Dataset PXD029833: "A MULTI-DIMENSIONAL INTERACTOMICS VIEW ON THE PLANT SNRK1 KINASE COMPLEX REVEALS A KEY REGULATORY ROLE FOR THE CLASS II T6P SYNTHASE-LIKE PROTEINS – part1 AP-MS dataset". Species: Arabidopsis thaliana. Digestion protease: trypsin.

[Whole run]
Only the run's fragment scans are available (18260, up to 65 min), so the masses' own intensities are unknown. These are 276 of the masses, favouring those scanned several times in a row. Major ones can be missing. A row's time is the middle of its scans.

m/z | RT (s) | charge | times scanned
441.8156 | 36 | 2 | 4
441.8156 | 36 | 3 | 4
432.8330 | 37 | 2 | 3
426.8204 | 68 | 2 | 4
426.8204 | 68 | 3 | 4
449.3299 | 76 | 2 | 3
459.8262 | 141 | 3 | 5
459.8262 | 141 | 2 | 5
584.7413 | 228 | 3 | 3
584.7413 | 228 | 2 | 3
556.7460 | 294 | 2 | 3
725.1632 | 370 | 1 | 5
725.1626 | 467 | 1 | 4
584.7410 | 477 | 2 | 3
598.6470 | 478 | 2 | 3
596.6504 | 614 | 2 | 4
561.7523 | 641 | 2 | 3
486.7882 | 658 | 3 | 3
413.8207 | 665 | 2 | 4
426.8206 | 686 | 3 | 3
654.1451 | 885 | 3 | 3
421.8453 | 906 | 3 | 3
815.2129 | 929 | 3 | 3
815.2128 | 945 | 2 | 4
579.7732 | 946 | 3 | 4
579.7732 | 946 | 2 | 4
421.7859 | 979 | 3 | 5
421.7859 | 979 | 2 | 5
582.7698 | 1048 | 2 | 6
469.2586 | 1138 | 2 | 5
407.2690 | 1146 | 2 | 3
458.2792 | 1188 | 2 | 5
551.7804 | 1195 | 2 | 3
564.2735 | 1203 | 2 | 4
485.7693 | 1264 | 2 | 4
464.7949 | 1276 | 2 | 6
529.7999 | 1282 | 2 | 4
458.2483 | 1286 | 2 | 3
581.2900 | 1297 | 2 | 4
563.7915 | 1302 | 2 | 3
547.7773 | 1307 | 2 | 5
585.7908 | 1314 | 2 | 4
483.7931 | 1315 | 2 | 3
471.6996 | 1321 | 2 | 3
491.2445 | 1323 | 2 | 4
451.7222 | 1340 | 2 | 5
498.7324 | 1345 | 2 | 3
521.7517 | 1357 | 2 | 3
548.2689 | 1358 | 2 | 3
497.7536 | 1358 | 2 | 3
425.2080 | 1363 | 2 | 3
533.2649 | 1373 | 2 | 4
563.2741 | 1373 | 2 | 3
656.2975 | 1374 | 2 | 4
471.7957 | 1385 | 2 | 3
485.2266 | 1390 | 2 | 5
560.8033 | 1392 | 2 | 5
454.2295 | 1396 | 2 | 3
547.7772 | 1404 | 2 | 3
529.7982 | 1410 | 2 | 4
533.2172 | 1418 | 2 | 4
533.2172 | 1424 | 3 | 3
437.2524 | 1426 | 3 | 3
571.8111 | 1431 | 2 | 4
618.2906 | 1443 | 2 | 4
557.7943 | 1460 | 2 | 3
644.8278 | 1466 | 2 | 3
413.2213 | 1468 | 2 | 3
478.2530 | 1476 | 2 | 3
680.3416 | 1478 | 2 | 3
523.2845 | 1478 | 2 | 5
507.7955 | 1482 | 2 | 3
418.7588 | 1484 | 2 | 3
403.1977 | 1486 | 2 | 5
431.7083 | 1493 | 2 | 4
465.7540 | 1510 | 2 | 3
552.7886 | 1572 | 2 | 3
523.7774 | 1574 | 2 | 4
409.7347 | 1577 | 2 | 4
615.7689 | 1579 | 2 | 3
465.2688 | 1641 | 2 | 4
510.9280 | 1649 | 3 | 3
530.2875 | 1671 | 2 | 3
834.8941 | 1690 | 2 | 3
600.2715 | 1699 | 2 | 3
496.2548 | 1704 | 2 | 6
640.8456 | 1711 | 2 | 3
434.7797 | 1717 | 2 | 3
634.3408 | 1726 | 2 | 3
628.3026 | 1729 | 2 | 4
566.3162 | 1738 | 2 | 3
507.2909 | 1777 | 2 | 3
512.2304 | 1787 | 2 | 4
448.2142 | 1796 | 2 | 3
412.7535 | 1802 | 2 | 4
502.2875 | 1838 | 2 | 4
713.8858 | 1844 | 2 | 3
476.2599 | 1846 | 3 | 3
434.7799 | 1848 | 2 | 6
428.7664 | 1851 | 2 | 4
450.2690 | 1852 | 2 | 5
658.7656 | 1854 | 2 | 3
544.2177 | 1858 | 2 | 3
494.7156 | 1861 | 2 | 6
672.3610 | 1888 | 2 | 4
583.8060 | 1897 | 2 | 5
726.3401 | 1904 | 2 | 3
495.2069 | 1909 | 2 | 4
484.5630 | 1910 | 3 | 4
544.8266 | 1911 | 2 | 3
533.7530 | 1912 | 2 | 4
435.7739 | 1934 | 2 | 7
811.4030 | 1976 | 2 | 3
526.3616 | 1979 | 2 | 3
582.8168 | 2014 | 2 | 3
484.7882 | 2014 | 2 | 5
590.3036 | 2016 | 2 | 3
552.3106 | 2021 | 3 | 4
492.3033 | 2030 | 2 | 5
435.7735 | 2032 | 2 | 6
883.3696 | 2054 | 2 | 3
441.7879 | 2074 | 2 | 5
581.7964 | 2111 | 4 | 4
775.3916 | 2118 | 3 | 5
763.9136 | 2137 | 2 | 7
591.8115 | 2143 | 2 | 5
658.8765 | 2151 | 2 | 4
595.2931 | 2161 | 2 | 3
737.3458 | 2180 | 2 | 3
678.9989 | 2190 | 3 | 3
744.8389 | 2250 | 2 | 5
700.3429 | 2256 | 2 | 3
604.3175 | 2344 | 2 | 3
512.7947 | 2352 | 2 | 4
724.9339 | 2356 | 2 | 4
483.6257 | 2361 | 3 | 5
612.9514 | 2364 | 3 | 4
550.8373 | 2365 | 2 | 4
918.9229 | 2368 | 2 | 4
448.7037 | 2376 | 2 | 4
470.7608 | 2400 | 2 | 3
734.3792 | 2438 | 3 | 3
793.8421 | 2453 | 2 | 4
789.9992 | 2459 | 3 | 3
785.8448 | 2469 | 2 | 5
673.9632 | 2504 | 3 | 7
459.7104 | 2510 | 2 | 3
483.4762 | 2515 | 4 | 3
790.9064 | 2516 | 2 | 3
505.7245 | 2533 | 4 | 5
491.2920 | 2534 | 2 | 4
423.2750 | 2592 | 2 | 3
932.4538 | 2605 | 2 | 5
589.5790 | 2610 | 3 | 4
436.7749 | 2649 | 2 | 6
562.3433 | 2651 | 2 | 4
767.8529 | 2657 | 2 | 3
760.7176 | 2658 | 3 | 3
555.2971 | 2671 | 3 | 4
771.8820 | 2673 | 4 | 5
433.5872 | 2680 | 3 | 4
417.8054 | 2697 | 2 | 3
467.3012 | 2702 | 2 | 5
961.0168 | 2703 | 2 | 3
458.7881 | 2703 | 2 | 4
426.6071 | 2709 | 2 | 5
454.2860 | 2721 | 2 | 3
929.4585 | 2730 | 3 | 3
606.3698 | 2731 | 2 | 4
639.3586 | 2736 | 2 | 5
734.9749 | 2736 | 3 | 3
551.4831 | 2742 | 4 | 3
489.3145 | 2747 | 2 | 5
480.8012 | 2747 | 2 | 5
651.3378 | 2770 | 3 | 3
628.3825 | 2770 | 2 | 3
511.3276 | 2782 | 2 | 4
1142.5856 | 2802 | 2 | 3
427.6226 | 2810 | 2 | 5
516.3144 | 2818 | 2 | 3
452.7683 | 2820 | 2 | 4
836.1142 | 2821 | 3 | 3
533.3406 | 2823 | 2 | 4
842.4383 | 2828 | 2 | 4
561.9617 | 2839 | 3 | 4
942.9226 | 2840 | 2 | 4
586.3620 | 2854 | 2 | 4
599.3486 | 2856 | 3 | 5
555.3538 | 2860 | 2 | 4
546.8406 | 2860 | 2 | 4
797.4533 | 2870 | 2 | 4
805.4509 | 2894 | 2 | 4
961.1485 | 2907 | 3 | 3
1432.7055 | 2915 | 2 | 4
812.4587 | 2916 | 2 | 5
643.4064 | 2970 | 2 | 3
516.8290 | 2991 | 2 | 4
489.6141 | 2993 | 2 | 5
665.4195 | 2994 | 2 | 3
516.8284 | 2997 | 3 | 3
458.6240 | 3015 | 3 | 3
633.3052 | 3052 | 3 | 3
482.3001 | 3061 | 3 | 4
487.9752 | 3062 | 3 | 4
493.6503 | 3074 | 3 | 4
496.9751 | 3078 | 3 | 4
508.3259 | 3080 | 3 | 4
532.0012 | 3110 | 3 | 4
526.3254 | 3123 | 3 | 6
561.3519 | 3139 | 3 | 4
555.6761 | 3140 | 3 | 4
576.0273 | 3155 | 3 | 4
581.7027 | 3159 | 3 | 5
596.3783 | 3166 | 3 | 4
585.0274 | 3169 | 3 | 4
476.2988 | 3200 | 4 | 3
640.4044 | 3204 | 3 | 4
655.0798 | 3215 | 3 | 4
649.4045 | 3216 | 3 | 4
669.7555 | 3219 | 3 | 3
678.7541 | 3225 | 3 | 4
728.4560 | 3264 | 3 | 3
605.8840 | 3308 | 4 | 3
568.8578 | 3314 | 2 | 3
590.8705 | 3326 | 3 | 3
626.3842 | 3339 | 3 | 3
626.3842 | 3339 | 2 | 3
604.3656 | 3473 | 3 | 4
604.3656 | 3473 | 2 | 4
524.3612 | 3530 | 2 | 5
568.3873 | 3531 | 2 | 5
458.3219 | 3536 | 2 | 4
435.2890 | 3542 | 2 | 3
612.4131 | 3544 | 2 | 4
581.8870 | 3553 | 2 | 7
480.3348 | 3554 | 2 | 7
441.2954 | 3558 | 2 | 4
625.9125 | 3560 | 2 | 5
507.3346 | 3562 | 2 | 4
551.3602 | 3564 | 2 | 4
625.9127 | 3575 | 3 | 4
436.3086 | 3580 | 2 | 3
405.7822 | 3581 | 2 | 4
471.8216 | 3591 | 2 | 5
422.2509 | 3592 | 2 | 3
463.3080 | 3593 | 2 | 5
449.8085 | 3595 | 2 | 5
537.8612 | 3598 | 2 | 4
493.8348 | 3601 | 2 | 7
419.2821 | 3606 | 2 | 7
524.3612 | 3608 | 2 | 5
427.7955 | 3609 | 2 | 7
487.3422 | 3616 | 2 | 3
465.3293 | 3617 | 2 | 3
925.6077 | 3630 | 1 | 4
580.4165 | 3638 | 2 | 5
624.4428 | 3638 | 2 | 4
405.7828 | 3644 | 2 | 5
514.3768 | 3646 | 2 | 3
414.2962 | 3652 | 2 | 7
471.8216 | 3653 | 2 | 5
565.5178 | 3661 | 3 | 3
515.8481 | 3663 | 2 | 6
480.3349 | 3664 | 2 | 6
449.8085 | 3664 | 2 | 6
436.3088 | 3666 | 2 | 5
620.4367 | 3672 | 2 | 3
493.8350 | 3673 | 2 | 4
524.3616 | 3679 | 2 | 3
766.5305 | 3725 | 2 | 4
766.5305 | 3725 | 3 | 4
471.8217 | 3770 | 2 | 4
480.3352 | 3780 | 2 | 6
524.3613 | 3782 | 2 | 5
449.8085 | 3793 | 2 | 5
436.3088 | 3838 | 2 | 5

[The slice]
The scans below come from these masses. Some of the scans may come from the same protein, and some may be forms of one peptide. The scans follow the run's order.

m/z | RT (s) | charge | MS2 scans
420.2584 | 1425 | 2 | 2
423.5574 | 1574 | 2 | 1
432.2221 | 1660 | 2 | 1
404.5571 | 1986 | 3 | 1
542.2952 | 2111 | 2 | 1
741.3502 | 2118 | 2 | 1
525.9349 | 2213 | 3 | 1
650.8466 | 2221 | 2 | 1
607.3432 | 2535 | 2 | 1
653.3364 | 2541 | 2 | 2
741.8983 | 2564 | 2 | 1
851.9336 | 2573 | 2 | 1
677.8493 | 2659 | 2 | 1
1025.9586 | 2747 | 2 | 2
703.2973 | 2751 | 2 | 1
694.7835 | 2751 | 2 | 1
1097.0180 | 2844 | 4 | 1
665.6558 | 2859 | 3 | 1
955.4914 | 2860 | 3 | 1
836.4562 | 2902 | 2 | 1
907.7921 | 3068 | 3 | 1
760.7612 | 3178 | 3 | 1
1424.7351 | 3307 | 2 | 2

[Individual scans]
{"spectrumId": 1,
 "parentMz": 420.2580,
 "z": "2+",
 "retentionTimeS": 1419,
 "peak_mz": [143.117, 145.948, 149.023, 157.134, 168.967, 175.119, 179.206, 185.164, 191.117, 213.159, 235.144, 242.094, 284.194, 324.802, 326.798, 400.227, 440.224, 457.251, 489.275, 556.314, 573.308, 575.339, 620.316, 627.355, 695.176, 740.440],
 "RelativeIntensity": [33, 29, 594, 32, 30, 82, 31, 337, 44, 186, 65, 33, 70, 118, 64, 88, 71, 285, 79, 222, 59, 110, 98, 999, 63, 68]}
Fragment annotation: 175.119 = y1 +R; 400.227 = y4 +PGA; 457.251 = y5 +G; 556.314 = y6 +V; 627.355 = y7 +A; 740.440 = y8 +I; 213.159 = b2 +VI; 284.194 = b3 +A; 440.224 = y5-NH3; 185.164 = a2
Call: VIAVGPGAR
Confidence: very strong
From: Protein groES (At1g23100, Q8LDC9)

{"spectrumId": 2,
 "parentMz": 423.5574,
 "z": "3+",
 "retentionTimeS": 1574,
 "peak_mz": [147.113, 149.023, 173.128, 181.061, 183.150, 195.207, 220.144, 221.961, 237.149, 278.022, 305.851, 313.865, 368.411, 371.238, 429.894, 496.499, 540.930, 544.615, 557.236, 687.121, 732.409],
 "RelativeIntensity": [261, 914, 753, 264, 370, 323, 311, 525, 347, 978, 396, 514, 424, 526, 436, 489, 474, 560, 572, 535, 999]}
Fragment annotation: none
Call: unknown

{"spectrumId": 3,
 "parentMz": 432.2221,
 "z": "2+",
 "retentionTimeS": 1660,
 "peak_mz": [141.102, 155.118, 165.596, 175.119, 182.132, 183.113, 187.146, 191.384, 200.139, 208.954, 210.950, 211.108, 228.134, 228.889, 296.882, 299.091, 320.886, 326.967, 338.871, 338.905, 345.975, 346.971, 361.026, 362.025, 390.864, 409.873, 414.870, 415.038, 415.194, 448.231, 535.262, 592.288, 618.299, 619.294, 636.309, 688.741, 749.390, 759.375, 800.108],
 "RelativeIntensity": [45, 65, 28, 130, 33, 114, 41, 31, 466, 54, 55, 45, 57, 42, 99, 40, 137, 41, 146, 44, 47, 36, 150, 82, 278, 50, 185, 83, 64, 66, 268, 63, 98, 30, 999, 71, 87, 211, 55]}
Fragment annotation: 175.119 = y1 +R; 448.231 = y3 +SW; 535.262 = y4 +S; 636.309 = y5 +T; 749.390 = y6 +L; 228.134 = b2 +NL; 618.299 = y5-H2O; 211.108 = b2-NH3; 200.139 = a2
Call: NLTSSWR
Confidence: very strong
From: Protein TONNEAU 1a (TON1A, Q9FQ25) (or a close relative)

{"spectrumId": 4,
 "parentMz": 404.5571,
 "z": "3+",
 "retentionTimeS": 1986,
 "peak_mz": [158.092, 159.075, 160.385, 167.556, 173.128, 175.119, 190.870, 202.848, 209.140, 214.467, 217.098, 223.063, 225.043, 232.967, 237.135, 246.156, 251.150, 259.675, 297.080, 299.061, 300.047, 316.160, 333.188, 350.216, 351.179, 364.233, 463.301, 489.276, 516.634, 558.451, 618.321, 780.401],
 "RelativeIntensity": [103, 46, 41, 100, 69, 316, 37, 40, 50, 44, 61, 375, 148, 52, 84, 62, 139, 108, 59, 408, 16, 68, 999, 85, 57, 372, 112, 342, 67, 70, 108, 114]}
Fragment annotation: 175.119 = y1 +R; 246.156 = y2 +A; 333.188 = y3 +S; 489.276 = y5 +GV; 618.321 = y6 +E; 364.233 = b3 +LLH; 463.301 = b4 +V; 780.401 = b7 +MEG; 158.092 = y1-NH3; 316.160 = y3-NH3; 159.075 = int. SA; 209.140 = int. HV-CO; 237.135 = int. HV; 251.150 = int. LH; 350.216 = int. LHV
Call: LLHVMEGVSAR
Confidence: very strong
From: AT5G14540 protein (At5g14540, B9DHK3)

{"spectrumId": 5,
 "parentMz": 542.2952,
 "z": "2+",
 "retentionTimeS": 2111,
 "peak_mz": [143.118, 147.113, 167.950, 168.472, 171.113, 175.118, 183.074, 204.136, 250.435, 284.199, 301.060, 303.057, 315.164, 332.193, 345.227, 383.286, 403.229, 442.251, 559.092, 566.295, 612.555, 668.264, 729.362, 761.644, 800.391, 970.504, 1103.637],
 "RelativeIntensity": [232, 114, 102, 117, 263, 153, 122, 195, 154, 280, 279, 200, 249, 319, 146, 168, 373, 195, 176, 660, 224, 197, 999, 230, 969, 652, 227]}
Fragment annotation: 147.113 = y1 +K; 204.136 = y2 +G; 332.193 = y3 +Q; 403.229 = y4 +A; 566.295 = y5 +Y; 729.362 = y6 +Y; 800.391 = y7 +A; 970.504 = y9 +GL; 171.113 = b2 +LG; 284.199 = b3 +L; 315.164 = y3-NH3; 143.118 = a2
Call: LGLAYYAQGK
Confidence: very strong
From: Tetratricopeptide repeat (TPR)-like superfamily protein (TPR8, F4JG03)

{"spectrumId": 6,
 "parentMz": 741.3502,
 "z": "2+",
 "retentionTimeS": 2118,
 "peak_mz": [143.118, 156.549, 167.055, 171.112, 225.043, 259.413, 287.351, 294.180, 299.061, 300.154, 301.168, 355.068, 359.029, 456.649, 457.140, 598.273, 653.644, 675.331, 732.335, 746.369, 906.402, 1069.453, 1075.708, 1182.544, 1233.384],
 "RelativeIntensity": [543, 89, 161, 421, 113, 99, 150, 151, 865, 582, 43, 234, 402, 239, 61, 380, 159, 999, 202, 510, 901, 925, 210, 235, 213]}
Fragment annotation: 675.331 = y7; 746.369 = y8 +A; 906.402 = y9 +C[Carbamidomethyl]; 1069.453 = y10 +Y; 1182.544 = y11 +L; 171.112 = b2 +GI; 300.154 = b3 +E; 143.118 = a2; 732.335 = precursor-H2O^2
Call: GIELYC[Carbamidomethyl]APTADGSK
Confidence: strong
From: Nitrilase 2 (NIT2, P32962) (or a close relative)

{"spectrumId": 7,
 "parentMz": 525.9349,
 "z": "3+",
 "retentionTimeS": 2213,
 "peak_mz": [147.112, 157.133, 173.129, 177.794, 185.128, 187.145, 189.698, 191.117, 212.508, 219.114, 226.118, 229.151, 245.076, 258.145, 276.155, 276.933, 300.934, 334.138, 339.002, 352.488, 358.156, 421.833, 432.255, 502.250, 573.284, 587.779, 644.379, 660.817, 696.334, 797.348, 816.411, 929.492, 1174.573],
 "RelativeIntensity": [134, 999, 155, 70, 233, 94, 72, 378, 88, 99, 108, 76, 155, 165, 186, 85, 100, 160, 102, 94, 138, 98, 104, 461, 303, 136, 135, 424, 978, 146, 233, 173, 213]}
Fragment annotation: 147.112 = y1 +K; 276.155 = y2 +E; 502.250 = y4 +PE; 573.284 = y5 +A; 816.411 = y7 +DK; 929.492 = y8 +I; 660.817 = y11^2 +FDE; 696.334 = y12^2 +A; 185.128 = b2 +AI; 258.145 = y2-H2O; 157.133 = a2; 191.117 = int. AF-CO; 219.114 = int. AF; 245.076 = int. DE; 334.138 = int. AFD
Call: AIAFDEIDKAPEEK
Confidence: very strong
From: Elongation factor Tu, mitochondrial (TUFA, Q9ZT91)

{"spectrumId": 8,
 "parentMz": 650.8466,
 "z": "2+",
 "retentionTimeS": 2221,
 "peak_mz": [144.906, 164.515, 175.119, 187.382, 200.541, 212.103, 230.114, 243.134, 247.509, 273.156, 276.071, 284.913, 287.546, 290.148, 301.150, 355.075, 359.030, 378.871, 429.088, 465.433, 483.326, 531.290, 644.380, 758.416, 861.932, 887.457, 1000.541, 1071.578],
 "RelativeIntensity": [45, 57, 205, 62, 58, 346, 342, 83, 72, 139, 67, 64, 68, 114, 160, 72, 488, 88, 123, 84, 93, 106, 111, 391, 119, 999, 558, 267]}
Fragment annotation: 175.119 = y1 +R; 290.148 = y2 +D; 531.290 = y4 +QL; 644.380 = y5 +L; 758.416 = y6 +N; 887.457 = y7 +E; 1000.541 = y8 +L; 1071.578 = y9 +A; 230.114 = b3 +ASA; 301.150 = b4 +A; 212.103 = b3-H2O; 273.156 = a4; 243.134 = int. LE
Call: ASAALENLQLDR
Confidence: very strong
From: Protein TONNEAU 1a (TON1A, Q9FQ25)

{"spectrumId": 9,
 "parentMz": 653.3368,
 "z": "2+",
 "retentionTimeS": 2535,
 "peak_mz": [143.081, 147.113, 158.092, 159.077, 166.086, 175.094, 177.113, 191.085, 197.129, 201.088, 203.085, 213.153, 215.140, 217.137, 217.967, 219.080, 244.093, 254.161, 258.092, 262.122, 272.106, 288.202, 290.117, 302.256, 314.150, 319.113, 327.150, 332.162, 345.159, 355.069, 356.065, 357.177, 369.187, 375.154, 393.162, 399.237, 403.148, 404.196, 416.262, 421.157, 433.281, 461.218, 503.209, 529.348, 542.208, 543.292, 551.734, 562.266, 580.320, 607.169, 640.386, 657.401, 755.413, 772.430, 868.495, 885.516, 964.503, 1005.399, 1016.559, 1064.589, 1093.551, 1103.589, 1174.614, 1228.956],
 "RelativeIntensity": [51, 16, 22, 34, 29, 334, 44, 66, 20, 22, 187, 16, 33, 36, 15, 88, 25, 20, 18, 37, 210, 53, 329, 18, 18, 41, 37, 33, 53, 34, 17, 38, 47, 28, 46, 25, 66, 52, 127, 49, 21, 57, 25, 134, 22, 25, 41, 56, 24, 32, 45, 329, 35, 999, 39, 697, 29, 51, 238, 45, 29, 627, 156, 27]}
Fragment annotation: 288.202 = y2 +LR; 416.262 = y3 +Q; 529.348 = y4 +L; 657.401 = y5 +Q; 772.430 = y6 +D; 885.516 = y7 +I; 1016.559 = y8 +M; 1103.589 = y9 +S; 1174.614 = y10 +A; 203.085 = b2 +MA; 290.117 = b3 +S; 421.157 = b4 +M; 158.092 = y1-NH3; 399.237 = y3-NH3; 640.386 = y5-NH3; 755.413 = y6-NH3; 868.495 = y7-NH3; 543.292 = y9-H2O^2; 272.106 = b3-H2O; 403.148 = b4-H2O; 262.122 = a3; 393.162 = a4; 159.077 = int. AS; 191.085 = int. SM-CO; 219.080 = int. SM; 244.093 = int. DQ; 332.162 = int. SMI; 357.177 = int. IDQ
Call: MASMIDQLQLR
Confidence: very strong
From: Mitochondrial import inner membrane translocase subunit TIM9 (TIM9, Q9XGX9)

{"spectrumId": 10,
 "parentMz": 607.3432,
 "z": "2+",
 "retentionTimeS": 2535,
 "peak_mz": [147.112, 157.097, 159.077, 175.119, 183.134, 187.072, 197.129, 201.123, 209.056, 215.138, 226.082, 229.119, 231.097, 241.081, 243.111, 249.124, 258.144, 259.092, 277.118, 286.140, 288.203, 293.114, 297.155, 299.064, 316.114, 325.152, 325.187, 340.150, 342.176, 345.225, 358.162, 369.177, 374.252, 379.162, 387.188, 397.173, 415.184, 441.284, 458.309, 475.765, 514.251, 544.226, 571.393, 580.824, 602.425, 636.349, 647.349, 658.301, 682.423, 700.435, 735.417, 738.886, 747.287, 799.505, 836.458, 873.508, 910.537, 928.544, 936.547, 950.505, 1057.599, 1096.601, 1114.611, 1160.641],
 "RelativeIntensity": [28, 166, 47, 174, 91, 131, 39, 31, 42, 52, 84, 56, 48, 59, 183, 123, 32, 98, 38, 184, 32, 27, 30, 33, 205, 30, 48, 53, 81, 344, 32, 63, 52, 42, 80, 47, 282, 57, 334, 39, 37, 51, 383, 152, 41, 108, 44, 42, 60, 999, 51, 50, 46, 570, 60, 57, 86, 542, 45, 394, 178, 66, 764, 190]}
Fragment annotation: 175.119 = y1 +R; 288.203 = y2 +L; 345.225 = y3 +G; 458.309 = y4 +L; 571.393 = y5 +I; 700.435 = y6 +E; 799.505 = y7 +V; 928.544 = y8 +E; 1057.599 = y9 +E; 1114.611 = y10 +G; 157.097 = b2 +VG; 286.140 = b3 +E; 415.184 = b4 +E; 514.251 = b5 +V; 441.284 = y4-NH3; 682.423 = y6-H2O; 910.537 = y8-H2O; 1096.601 = y10-H2O; 397.173 = b4-H2O; 258.144 = a3; 387.188 = a4; 159.077 = int. GE-CO; 187.072 = int. GE; 201.123 = int. EV-CO; 229.119 = int. EV; 231.097 = int. EE-CO; 241.081 = int. EE-H2O; 259.092 = int. EE; 316.114 = int. GEE; 340.150 = int. EEV-H2O; 358.162 = int. EEV
Call: VGEEVEILGLR
Confidence: very strong
From: Elongation factor Tu, mitochondrial (TUFA, Q9ZT91)
Probably mixed in: NQVAMNPINTVFDAKR (3+), giving 243.111 = b2; 342.176 = b3; 374.252 = y3; 636.349 = y5; 658.301 = b6; 735.417 = y6; 836.458 = y7; 950.505 = y8; 1160.641 = y10

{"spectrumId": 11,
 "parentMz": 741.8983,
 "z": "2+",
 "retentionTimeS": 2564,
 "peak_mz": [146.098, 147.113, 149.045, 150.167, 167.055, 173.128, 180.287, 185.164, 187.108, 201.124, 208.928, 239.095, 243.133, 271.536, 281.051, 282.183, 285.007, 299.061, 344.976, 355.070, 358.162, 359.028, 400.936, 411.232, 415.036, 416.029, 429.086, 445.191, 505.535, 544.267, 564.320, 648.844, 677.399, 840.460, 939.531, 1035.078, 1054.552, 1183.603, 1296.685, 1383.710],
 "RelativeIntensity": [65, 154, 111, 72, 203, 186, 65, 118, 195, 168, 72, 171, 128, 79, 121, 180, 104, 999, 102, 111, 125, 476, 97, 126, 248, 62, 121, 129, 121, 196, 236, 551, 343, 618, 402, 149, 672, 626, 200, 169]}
Fragment annotation: 147.113 = y1 +K; 564.320 = y5; 677.399 = y6 +L; 840.460 = y7 +Y; 939.531 = y8 +V; 1054.552 = y9 +D; 1183.603 = y10 +E; 1296.685 = y11 +L; 648.844 = y11^2; 1383.710 = y12 +S; 187.108 = b2 +VS; 544.267 = b5 +LED; 282.183 = b3-H2O; 173.128 = int. SL-CO; 201.124 = int. SL; 243.133 = int. LE; 358.162 = int. LED; 445.191 = int. SLED
Call: VSLEDVYLGTMKK
Confidence: very strong
From: Chaperone protein dnaJ 3 (ATJ3, Q94AW8)

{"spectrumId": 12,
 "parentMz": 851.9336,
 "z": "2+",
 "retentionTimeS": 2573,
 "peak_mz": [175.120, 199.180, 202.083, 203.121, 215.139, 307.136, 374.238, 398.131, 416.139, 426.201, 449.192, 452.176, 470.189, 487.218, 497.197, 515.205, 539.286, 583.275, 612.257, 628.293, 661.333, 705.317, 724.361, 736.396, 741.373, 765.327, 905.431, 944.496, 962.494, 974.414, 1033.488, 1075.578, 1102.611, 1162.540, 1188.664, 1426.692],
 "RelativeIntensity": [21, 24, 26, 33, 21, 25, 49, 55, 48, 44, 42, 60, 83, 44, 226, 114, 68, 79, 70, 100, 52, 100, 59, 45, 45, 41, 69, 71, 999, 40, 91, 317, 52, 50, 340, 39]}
Fragment annotation: 374.238 = y3 +QVK; 736.396 = y7; 962.494 = y9 +PE; 1075.578 = y10 +L; 1188.664 = y11 +L; 416.139 = b4; 515.205 = b5 +V; 628.293 = b6 +L; 741.373 = b7 +L; 398.131 = b4-H2O; 497.197 = b5-H2O
Call: EGDNVLLPEFGGTQVK
Confidence: strong
From: Protein groES (At1g23100, Q8LDC9)

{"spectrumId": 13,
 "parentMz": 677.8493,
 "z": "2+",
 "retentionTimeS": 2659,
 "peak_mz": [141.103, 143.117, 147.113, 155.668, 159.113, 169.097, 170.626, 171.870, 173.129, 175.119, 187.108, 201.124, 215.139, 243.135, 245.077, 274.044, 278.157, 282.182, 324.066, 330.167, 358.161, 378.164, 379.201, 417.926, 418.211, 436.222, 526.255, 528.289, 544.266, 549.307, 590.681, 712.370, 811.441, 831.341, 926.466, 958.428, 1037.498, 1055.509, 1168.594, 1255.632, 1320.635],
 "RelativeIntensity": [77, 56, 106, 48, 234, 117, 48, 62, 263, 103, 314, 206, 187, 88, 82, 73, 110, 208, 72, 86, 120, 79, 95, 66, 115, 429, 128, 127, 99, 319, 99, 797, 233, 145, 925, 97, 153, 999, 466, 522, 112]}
Against scan 11, this peptide measures about 128.10 Da lighter. Recurring here: that scan's b2, b5 and y1. Shifted by that mass: scan 11's y5 to 436.222 (y4 here), y6 to 549.307 (y5 here), y7 to 712.370 (y6 here), y8 to 811.441 (y7 here), y9 to 926.466 (y8 here).
Fragment annotation: 147.113 = y1 +K; 278.157 = y2 +M; 379.201 = y3 +T; 436.222 = y4 +G; 549.307 = y5 +L; 712.370 = y6 +Y; 811.441 = y7 +V; 926.466 = y8 +D; 1055.509 = y9 +E; 1168.594 = y10 +L; 1255.632 = y11 +S; 187.108 = b2 +VS; 544.266 = b5 +LED; 418.211 = y4-H2O; 1037.498 = y9-H2O; 169.097 = b2-H2O; 282.182 = b3-H2O; 526.255 = b5-H2O; 159.113 = a2; 173.129 = int. SL-CO; 201.124 = int. SL; 215.139 = int. LE-CO; 243.135 = int. LE; 245.077 = int. ED; 330.167 = int. SLE; 358.161 = int. LED; 378.164 = int. DVY
Call: VSLEDVYLGTMK
Confidence: very strong
From: Chaperone protein dnaJ 3 (ATJ3, Q94AW8)

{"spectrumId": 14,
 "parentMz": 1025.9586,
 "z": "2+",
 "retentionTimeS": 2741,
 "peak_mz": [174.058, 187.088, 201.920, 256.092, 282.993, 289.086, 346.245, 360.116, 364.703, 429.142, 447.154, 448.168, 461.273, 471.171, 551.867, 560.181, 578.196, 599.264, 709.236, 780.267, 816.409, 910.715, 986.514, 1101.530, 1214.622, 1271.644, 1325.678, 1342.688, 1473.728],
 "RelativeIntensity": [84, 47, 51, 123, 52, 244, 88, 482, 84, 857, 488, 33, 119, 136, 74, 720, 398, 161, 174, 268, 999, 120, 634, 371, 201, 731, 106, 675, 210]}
Fragment annotation: 346.245 = y3 +KAK; 461.273 = y4 +D; 816.409 = y7 +PEE; 986.514 = y9 +GL; 1101.530 = y10 +D; 1214.622 = y11 +L; 1271.644 = y12 +G; 1342.688 = y13 +A; 1473.728 = y14 +M; 174.058 = b1 +[Acetyl]-M; 289.086 = b2 +D; 360.116 = b3 +A; 447.154 = b4 +S; 578.196 = b5 +M; 709.236 = b6 +M; 780.267 = b7 +A; 1325.678 = y13-NH3; 429.142 = b4-H2O; 560.181 = b5-H2O; 471.171 = int. PEED; 599.264 = int. PEEDK
Call: [Acetyl]-MDASMMAGLDGLPEEDKAK
Confidence: very strong
From: Mitochondrial import inner membrane translocase subunit TIM9 (TIM9, Q9XGX9)

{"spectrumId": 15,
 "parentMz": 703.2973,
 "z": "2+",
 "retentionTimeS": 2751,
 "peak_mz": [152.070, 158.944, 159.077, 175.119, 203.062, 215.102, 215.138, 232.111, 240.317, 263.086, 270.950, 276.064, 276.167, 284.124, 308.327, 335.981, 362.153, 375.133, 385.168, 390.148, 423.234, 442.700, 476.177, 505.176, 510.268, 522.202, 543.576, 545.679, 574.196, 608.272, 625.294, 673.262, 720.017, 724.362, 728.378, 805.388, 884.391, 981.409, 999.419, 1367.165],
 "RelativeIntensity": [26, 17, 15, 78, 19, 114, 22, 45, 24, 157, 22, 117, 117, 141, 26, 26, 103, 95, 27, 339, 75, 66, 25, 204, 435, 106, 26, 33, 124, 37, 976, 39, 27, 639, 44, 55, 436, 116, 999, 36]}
Fragment annotation: 175.119 = y1 +R; 276.167 = y2 +T; 423.234 = y3 +F; 510.268 = y4 +S; 625.294 = y5 +D; 724.362 = y6 +V; 884.391 = y7 +C[Carbamidomethyl]; 442.700 = y7^2; 999.419 = y8 +D; 522.202 = b4; 608.272 = y5-NH3; 981.409 = y8-H2O; 215.102 = int. VD; 276.064 = int. DC[Carbamidomethyl]; 375.133 = int. VDC[Carbamidomethyl]
Call: C[Carbamidomethyl]FVDC[Carbamidomethyl]VDSFTR
Confidence: very strong
From: Mitochondrial import inner membrane translocase subunit TIM9 (TIM9, Q9XGX9)

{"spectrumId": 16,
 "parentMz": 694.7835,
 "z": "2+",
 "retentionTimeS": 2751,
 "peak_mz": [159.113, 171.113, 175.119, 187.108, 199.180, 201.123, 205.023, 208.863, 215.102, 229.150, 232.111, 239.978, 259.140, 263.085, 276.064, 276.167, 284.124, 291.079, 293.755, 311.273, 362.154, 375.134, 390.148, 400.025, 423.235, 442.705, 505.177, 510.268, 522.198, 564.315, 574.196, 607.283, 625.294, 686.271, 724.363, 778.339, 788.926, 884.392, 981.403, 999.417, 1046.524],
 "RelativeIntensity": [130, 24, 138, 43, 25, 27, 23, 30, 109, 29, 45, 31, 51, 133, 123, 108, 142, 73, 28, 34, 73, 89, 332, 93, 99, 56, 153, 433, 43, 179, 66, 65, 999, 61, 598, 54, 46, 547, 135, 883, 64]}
Against scan 15, the neutral mass is about 17.03 Da lighter. Shared peaks include that scan's y2, y3, y4, y5, y6, y7, y7^2 and y8. Moved by the same mass: that scan's b4 to 505.177.
Fragment annotation: 175.119 = y1 +R; 276.167 = y2 +T; 423.235 = y3 +F; 510.268 = y4 +S; 625.294 = y5 +D; 724.363 = y6 +V; 884.392 = y7 +C[Carbamidomethyl]; 442.705 = y7^2; 999.417 = y8 +D; 291.079 = b2 +C[Pyro-carbamidomethyl]F; 390.148 = b3 +V; 505.177 = b4 +D; 259.140 = y2-NH3; 607.283 = y5-H2O; 981.403 = y8-H2O; 263.085 = a2; 362.154 = a3; 686.271 = precursor-NH3^2; 187.108 = int. VD-CO; 215.102 = int. VD; 276.064 = int. DC[Carbamidomethyl]; 375.134 = int. VDC[Carbamidomethyl]; 522.198 = int. FVDC[Carbamidomethyl]
Call: C[Pyro-carbamidomethyl]FVDC[Carbamidomethyl]VDSFTR
Confidence: moderate
From: Mitochondrial import inner membrane translocase subunit TIM9 (TIM9, Q9XGX9), if the peptide is right

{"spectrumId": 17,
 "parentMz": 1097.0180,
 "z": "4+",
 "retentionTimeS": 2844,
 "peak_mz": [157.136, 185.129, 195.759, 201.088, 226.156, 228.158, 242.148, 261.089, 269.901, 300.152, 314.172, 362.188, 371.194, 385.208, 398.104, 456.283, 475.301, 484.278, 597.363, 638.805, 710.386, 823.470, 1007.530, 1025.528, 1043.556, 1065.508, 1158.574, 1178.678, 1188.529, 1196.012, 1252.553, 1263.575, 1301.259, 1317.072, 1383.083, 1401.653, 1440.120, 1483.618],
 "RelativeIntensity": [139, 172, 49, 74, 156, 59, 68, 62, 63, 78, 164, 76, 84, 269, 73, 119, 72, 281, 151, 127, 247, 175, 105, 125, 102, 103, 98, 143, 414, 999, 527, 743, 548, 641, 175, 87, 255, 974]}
Fragment annotation: 638.805 = y10^2; 1196.012 = y19^2; 1252.553 = y20^2 +I; 1317.072 = y21^2 +E; 1440.120 = y23^2 +DM; 1483.618 = y24^2 +S; 1188.529 = y30^3; 1263.575 = y32^3 +PK; 1301.259 = y33^3 +L; 185.129 = b2 +AL; 314.172 = b3 +E; 385.208 = b4 +A; 484.278 = b5 +V; 597.363 = b6 +L; 1178.678 = b12; 157.136 = a2; 456.283 = a5; 201.088 = int. EA; 226.156 = int. PK; 242.148 = int. QL; 261.089 = int. ME
Call: ALEAVLPKPSTAQLSDMEIDEC[Carbamidomethyl]EETTLHDVNIEDEMRR
Confidence: strong
From: Chaperone protein dnaJ 3 (ATJ3, Q94AW8)

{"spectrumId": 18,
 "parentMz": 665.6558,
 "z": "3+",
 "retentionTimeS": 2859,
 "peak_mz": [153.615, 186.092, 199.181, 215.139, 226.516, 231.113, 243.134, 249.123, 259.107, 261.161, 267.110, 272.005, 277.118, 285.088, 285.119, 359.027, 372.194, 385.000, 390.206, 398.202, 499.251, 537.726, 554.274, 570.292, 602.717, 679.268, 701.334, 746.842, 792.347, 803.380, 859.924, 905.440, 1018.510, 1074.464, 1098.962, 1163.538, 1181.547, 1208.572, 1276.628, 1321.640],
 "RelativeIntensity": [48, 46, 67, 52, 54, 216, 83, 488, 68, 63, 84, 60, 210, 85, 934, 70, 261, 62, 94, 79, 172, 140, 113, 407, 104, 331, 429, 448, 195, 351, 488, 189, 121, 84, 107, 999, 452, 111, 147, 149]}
Fragment annotation: 285.119 = y2 +HE; 398.202 = y3 +L; 499.251 = y4 +T; 570.292 = y5 +A; 701.334 = y6 +M; 746.842 = y12^2; 803.380 = y13^2 +L; 859.924 = y14^2 +L; 277.118 = b2 +EF; 390.206 = b3 +L; 1181.547 = b9; 267.110 = y2-H2O; 259.107 = b2-H2O; 372.194 = b3-H2O; 1163.538 = b9-H2O; 1276.628 = b10-H2O; 249.123 = a2; 215.139 = int. TL; 261.161 = int. FL
Call: EFLLYRDEDIMATLHE
Confidence: very strong
From: Protein groES (At1g23100, Q8LDC9)

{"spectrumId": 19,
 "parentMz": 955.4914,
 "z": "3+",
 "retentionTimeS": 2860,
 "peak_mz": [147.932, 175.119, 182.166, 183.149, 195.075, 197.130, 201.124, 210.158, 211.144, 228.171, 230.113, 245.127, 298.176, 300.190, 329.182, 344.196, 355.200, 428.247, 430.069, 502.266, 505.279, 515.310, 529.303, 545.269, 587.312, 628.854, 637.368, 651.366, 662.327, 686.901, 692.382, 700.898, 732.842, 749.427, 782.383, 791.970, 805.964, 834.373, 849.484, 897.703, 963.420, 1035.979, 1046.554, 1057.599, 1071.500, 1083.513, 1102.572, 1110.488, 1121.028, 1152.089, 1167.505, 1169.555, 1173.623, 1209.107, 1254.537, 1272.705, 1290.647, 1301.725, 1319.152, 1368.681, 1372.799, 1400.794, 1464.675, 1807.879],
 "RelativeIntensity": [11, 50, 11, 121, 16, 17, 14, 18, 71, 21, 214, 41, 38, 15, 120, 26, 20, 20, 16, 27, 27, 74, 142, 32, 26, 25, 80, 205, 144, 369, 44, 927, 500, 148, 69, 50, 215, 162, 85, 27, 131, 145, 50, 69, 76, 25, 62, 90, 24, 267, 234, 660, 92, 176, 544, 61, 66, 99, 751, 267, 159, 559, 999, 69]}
Fragment annotation: none
Call: not identified

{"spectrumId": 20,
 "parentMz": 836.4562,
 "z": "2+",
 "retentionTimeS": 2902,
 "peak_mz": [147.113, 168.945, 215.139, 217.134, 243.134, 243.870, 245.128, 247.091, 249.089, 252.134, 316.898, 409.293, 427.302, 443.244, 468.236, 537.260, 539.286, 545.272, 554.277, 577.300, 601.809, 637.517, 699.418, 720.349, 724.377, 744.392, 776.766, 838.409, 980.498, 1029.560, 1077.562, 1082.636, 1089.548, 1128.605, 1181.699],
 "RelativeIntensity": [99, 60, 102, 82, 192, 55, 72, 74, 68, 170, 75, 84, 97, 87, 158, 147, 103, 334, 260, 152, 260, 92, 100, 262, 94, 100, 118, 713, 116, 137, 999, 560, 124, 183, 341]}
Fragment annotation: none
Call: no peptide assigned

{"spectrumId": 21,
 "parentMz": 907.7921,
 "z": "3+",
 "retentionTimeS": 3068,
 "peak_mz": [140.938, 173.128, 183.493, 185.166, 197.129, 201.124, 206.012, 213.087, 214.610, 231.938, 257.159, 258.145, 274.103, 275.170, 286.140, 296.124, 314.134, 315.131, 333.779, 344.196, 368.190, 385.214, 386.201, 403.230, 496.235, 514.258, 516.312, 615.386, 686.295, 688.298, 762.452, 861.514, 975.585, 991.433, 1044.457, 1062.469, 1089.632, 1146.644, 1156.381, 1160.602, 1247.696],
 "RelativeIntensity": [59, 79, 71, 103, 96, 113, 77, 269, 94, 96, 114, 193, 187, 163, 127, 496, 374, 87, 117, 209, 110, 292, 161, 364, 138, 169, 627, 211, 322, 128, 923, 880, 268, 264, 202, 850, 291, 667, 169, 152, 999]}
Fragment annotation: 275.170 = y2 +QK; 403.230 = y3 +Q; 516.312 = y4 +L; 615.386 = y5 +V; 762.452 = y6 +F; 861.514 = y7 +V; 1089.632 = y9 +DI; 1146.644 = y10 +G; 1247.696 = y11 +T; 991.433 = b9; 1062.469 = b10 +A; 257.159 = y2-H2O; 258.145 = y2-NH3; 386.201 = y3-NH3; 197.129 = b2-H2O; 344.196 = b3-H2O; 1044.457 = b10-H2O; 173.128 = int. TV-CO; 201.124 = int. TV; 213.087 = int. PD; 274.103 = int. TGD; 286.140 = int. GDI; 296.124 = int. PDT-H2O; 314.134 = int. PDT; 315.131 = int. EGQ
Call: ITFEGQADEAPDTVTGDIVFVLQQK
Confidence: strong
From: Chaperone protein dnaJ 3 (ATJ3, Q94AW8)

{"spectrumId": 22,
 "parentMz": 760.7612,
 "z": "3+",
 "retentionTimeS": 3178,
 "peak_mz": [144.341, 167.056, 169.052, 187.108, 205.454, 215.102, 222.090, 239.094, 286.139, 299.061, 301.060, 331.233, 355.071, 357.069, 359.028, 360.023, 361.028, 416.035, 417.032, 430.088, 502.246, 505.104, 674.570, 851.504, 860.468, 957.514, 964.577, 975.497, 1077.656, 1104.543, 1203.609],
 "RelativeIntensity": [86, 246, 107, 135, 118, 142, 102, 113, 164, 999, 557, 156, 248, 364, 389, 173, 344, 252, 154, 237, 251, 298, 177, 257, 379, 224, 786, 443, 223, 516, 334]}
Fragment annotation: 331.233 = y3 +AIK; 860.468 = y8; 975.497 = y9 +D; 1104.543 = y10 +E; 1203.609 = y11 +V; 215.102 = b2 +DV; 286.139 = b3 +A; 851.504 = b9; 964.577 = b10 +L; 1077.656 = b11 +I; 187.108 = a2
Call: DVAVGKPIALIVEDAESIEAIK
Confidence: strong
From: Dihydrolipoyllysine-residue acetyltransferase component 1 of pyruvate dehydrogenase complex, mitochondrial (LTA3, Q0WQF7)

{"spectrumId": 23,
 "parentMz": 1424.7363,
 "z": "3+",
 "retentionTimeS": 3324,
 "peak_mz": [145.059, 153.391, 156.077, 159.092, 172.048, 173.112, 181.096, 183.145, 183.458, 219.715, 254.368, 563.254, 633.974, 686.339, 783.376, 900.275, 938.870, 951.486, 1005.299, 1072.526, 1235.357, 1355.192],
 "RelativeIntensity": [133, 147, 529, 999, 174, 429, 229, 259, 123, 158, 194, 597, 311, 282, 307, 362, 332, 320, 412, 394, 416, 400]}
Fragment annotation: none
Call: none found

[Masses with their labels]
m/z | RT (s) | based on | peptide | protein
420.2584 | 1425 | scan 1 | VIAVGPGAR | Protein groES (Q8LDC9)
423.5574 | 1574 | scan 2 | no label | -
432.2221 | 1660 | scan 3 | NLTSSWR | TON1A (or a close relative)
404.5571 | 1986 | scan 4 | LLHVMEGVSAR | AT5G14540 protein (B9DHK3)
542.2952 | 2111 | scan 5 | LGLAYYAQGK | TPR8
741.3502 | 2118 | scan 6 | GIELYC[Carbamidomethyl]APTADGSK | NIT2 (or a close relative)
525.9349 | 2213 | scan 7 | AIAFDEIDKAPEEK | TUFA
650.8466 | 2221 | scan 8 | ASAALENLQLDR | TON1A
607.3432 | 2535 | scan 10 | VGEEVEILGLR | TUFA
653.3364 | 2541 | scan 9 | MASMIDQLQLR | TIM9
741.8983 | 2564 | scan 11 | VSLEDVYLGTMKK | ATJ3
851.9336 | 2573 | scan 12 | EGDNVLLPEFGGTQVK | Protein groES (Q8LDC9)
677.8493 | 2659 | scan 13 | VSLEDVYLGTMK | ATJ3
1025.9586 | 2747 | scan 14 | [Acetyl]-MDASMMAGLDGLPEEDKAK | TIM9
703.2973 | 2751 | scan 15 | C[Carbamidomethyl]FVDC[Carbamidomethyl]VDSFTR | TIM9
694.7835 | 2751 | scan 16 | C[Pyro-carbamidomethyl]FVDC[Carbamidomethyl]VDSFTR (uncertain) | TIM9, if the peptide is right
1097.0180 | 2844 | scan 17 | ALEAVLPKPSTAQLSDMEIDEC[Carbamidomethyl]EETTLHDVNIEDEMRR | ATJ3
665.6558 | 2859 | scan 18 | EFLLYRDEDIMATLHE | Protein groES (Q8LDC9)
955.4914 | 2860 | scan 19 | no label | -
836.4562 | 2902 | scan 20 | no label | -
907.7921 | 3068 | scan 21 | ITFEGQADEAPDTVTGDIVFVLQQK | ATJ3
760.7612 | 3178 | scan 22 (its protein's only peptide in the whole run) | DVAVGKPIALIVEDAESIEAIK | LTA3 (rests on one peptide)
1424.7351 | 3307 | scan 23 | no label | -

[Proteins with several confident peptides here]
- Scans 1, 12 and 18: 3 peptides of Protein groES (At1g23100, Q8LDC9). These scans cover residues 41-49, 62-77 and 82-97 of its 97 residues.
- Scans 3 and 8: 2 peptides of Protein TONNEAU 1a (TON1A, Q9FQ25). These scans cover residues 226-237 and 241-247 of its 260 residues. 1 of the peptides could also come from a close relative.
- Scans 7 and 10: 2 peptides of Elongation factor Tu, mitochondrial (TUFA, Q9ZT91). These scans cover residues 99-112 and 296-306 of its 454 residues.
- Scans 9, 14 and 15: 3 peptides of Mitochondrial import inner membrane translocase subunit TIM9 (TIM9, Q9XGX9). These scans cover residues 1-30 and 43-53 of its 93 residues. Scan 16 may belong here too.
- Scans 11, 13, 17 and 21: 4 peptides of Chaperone protein dnaJ 3 (ATJ3, Q94AW8). These scans cover residues 127-139, 236-260 and 353-390 of its 420 residues.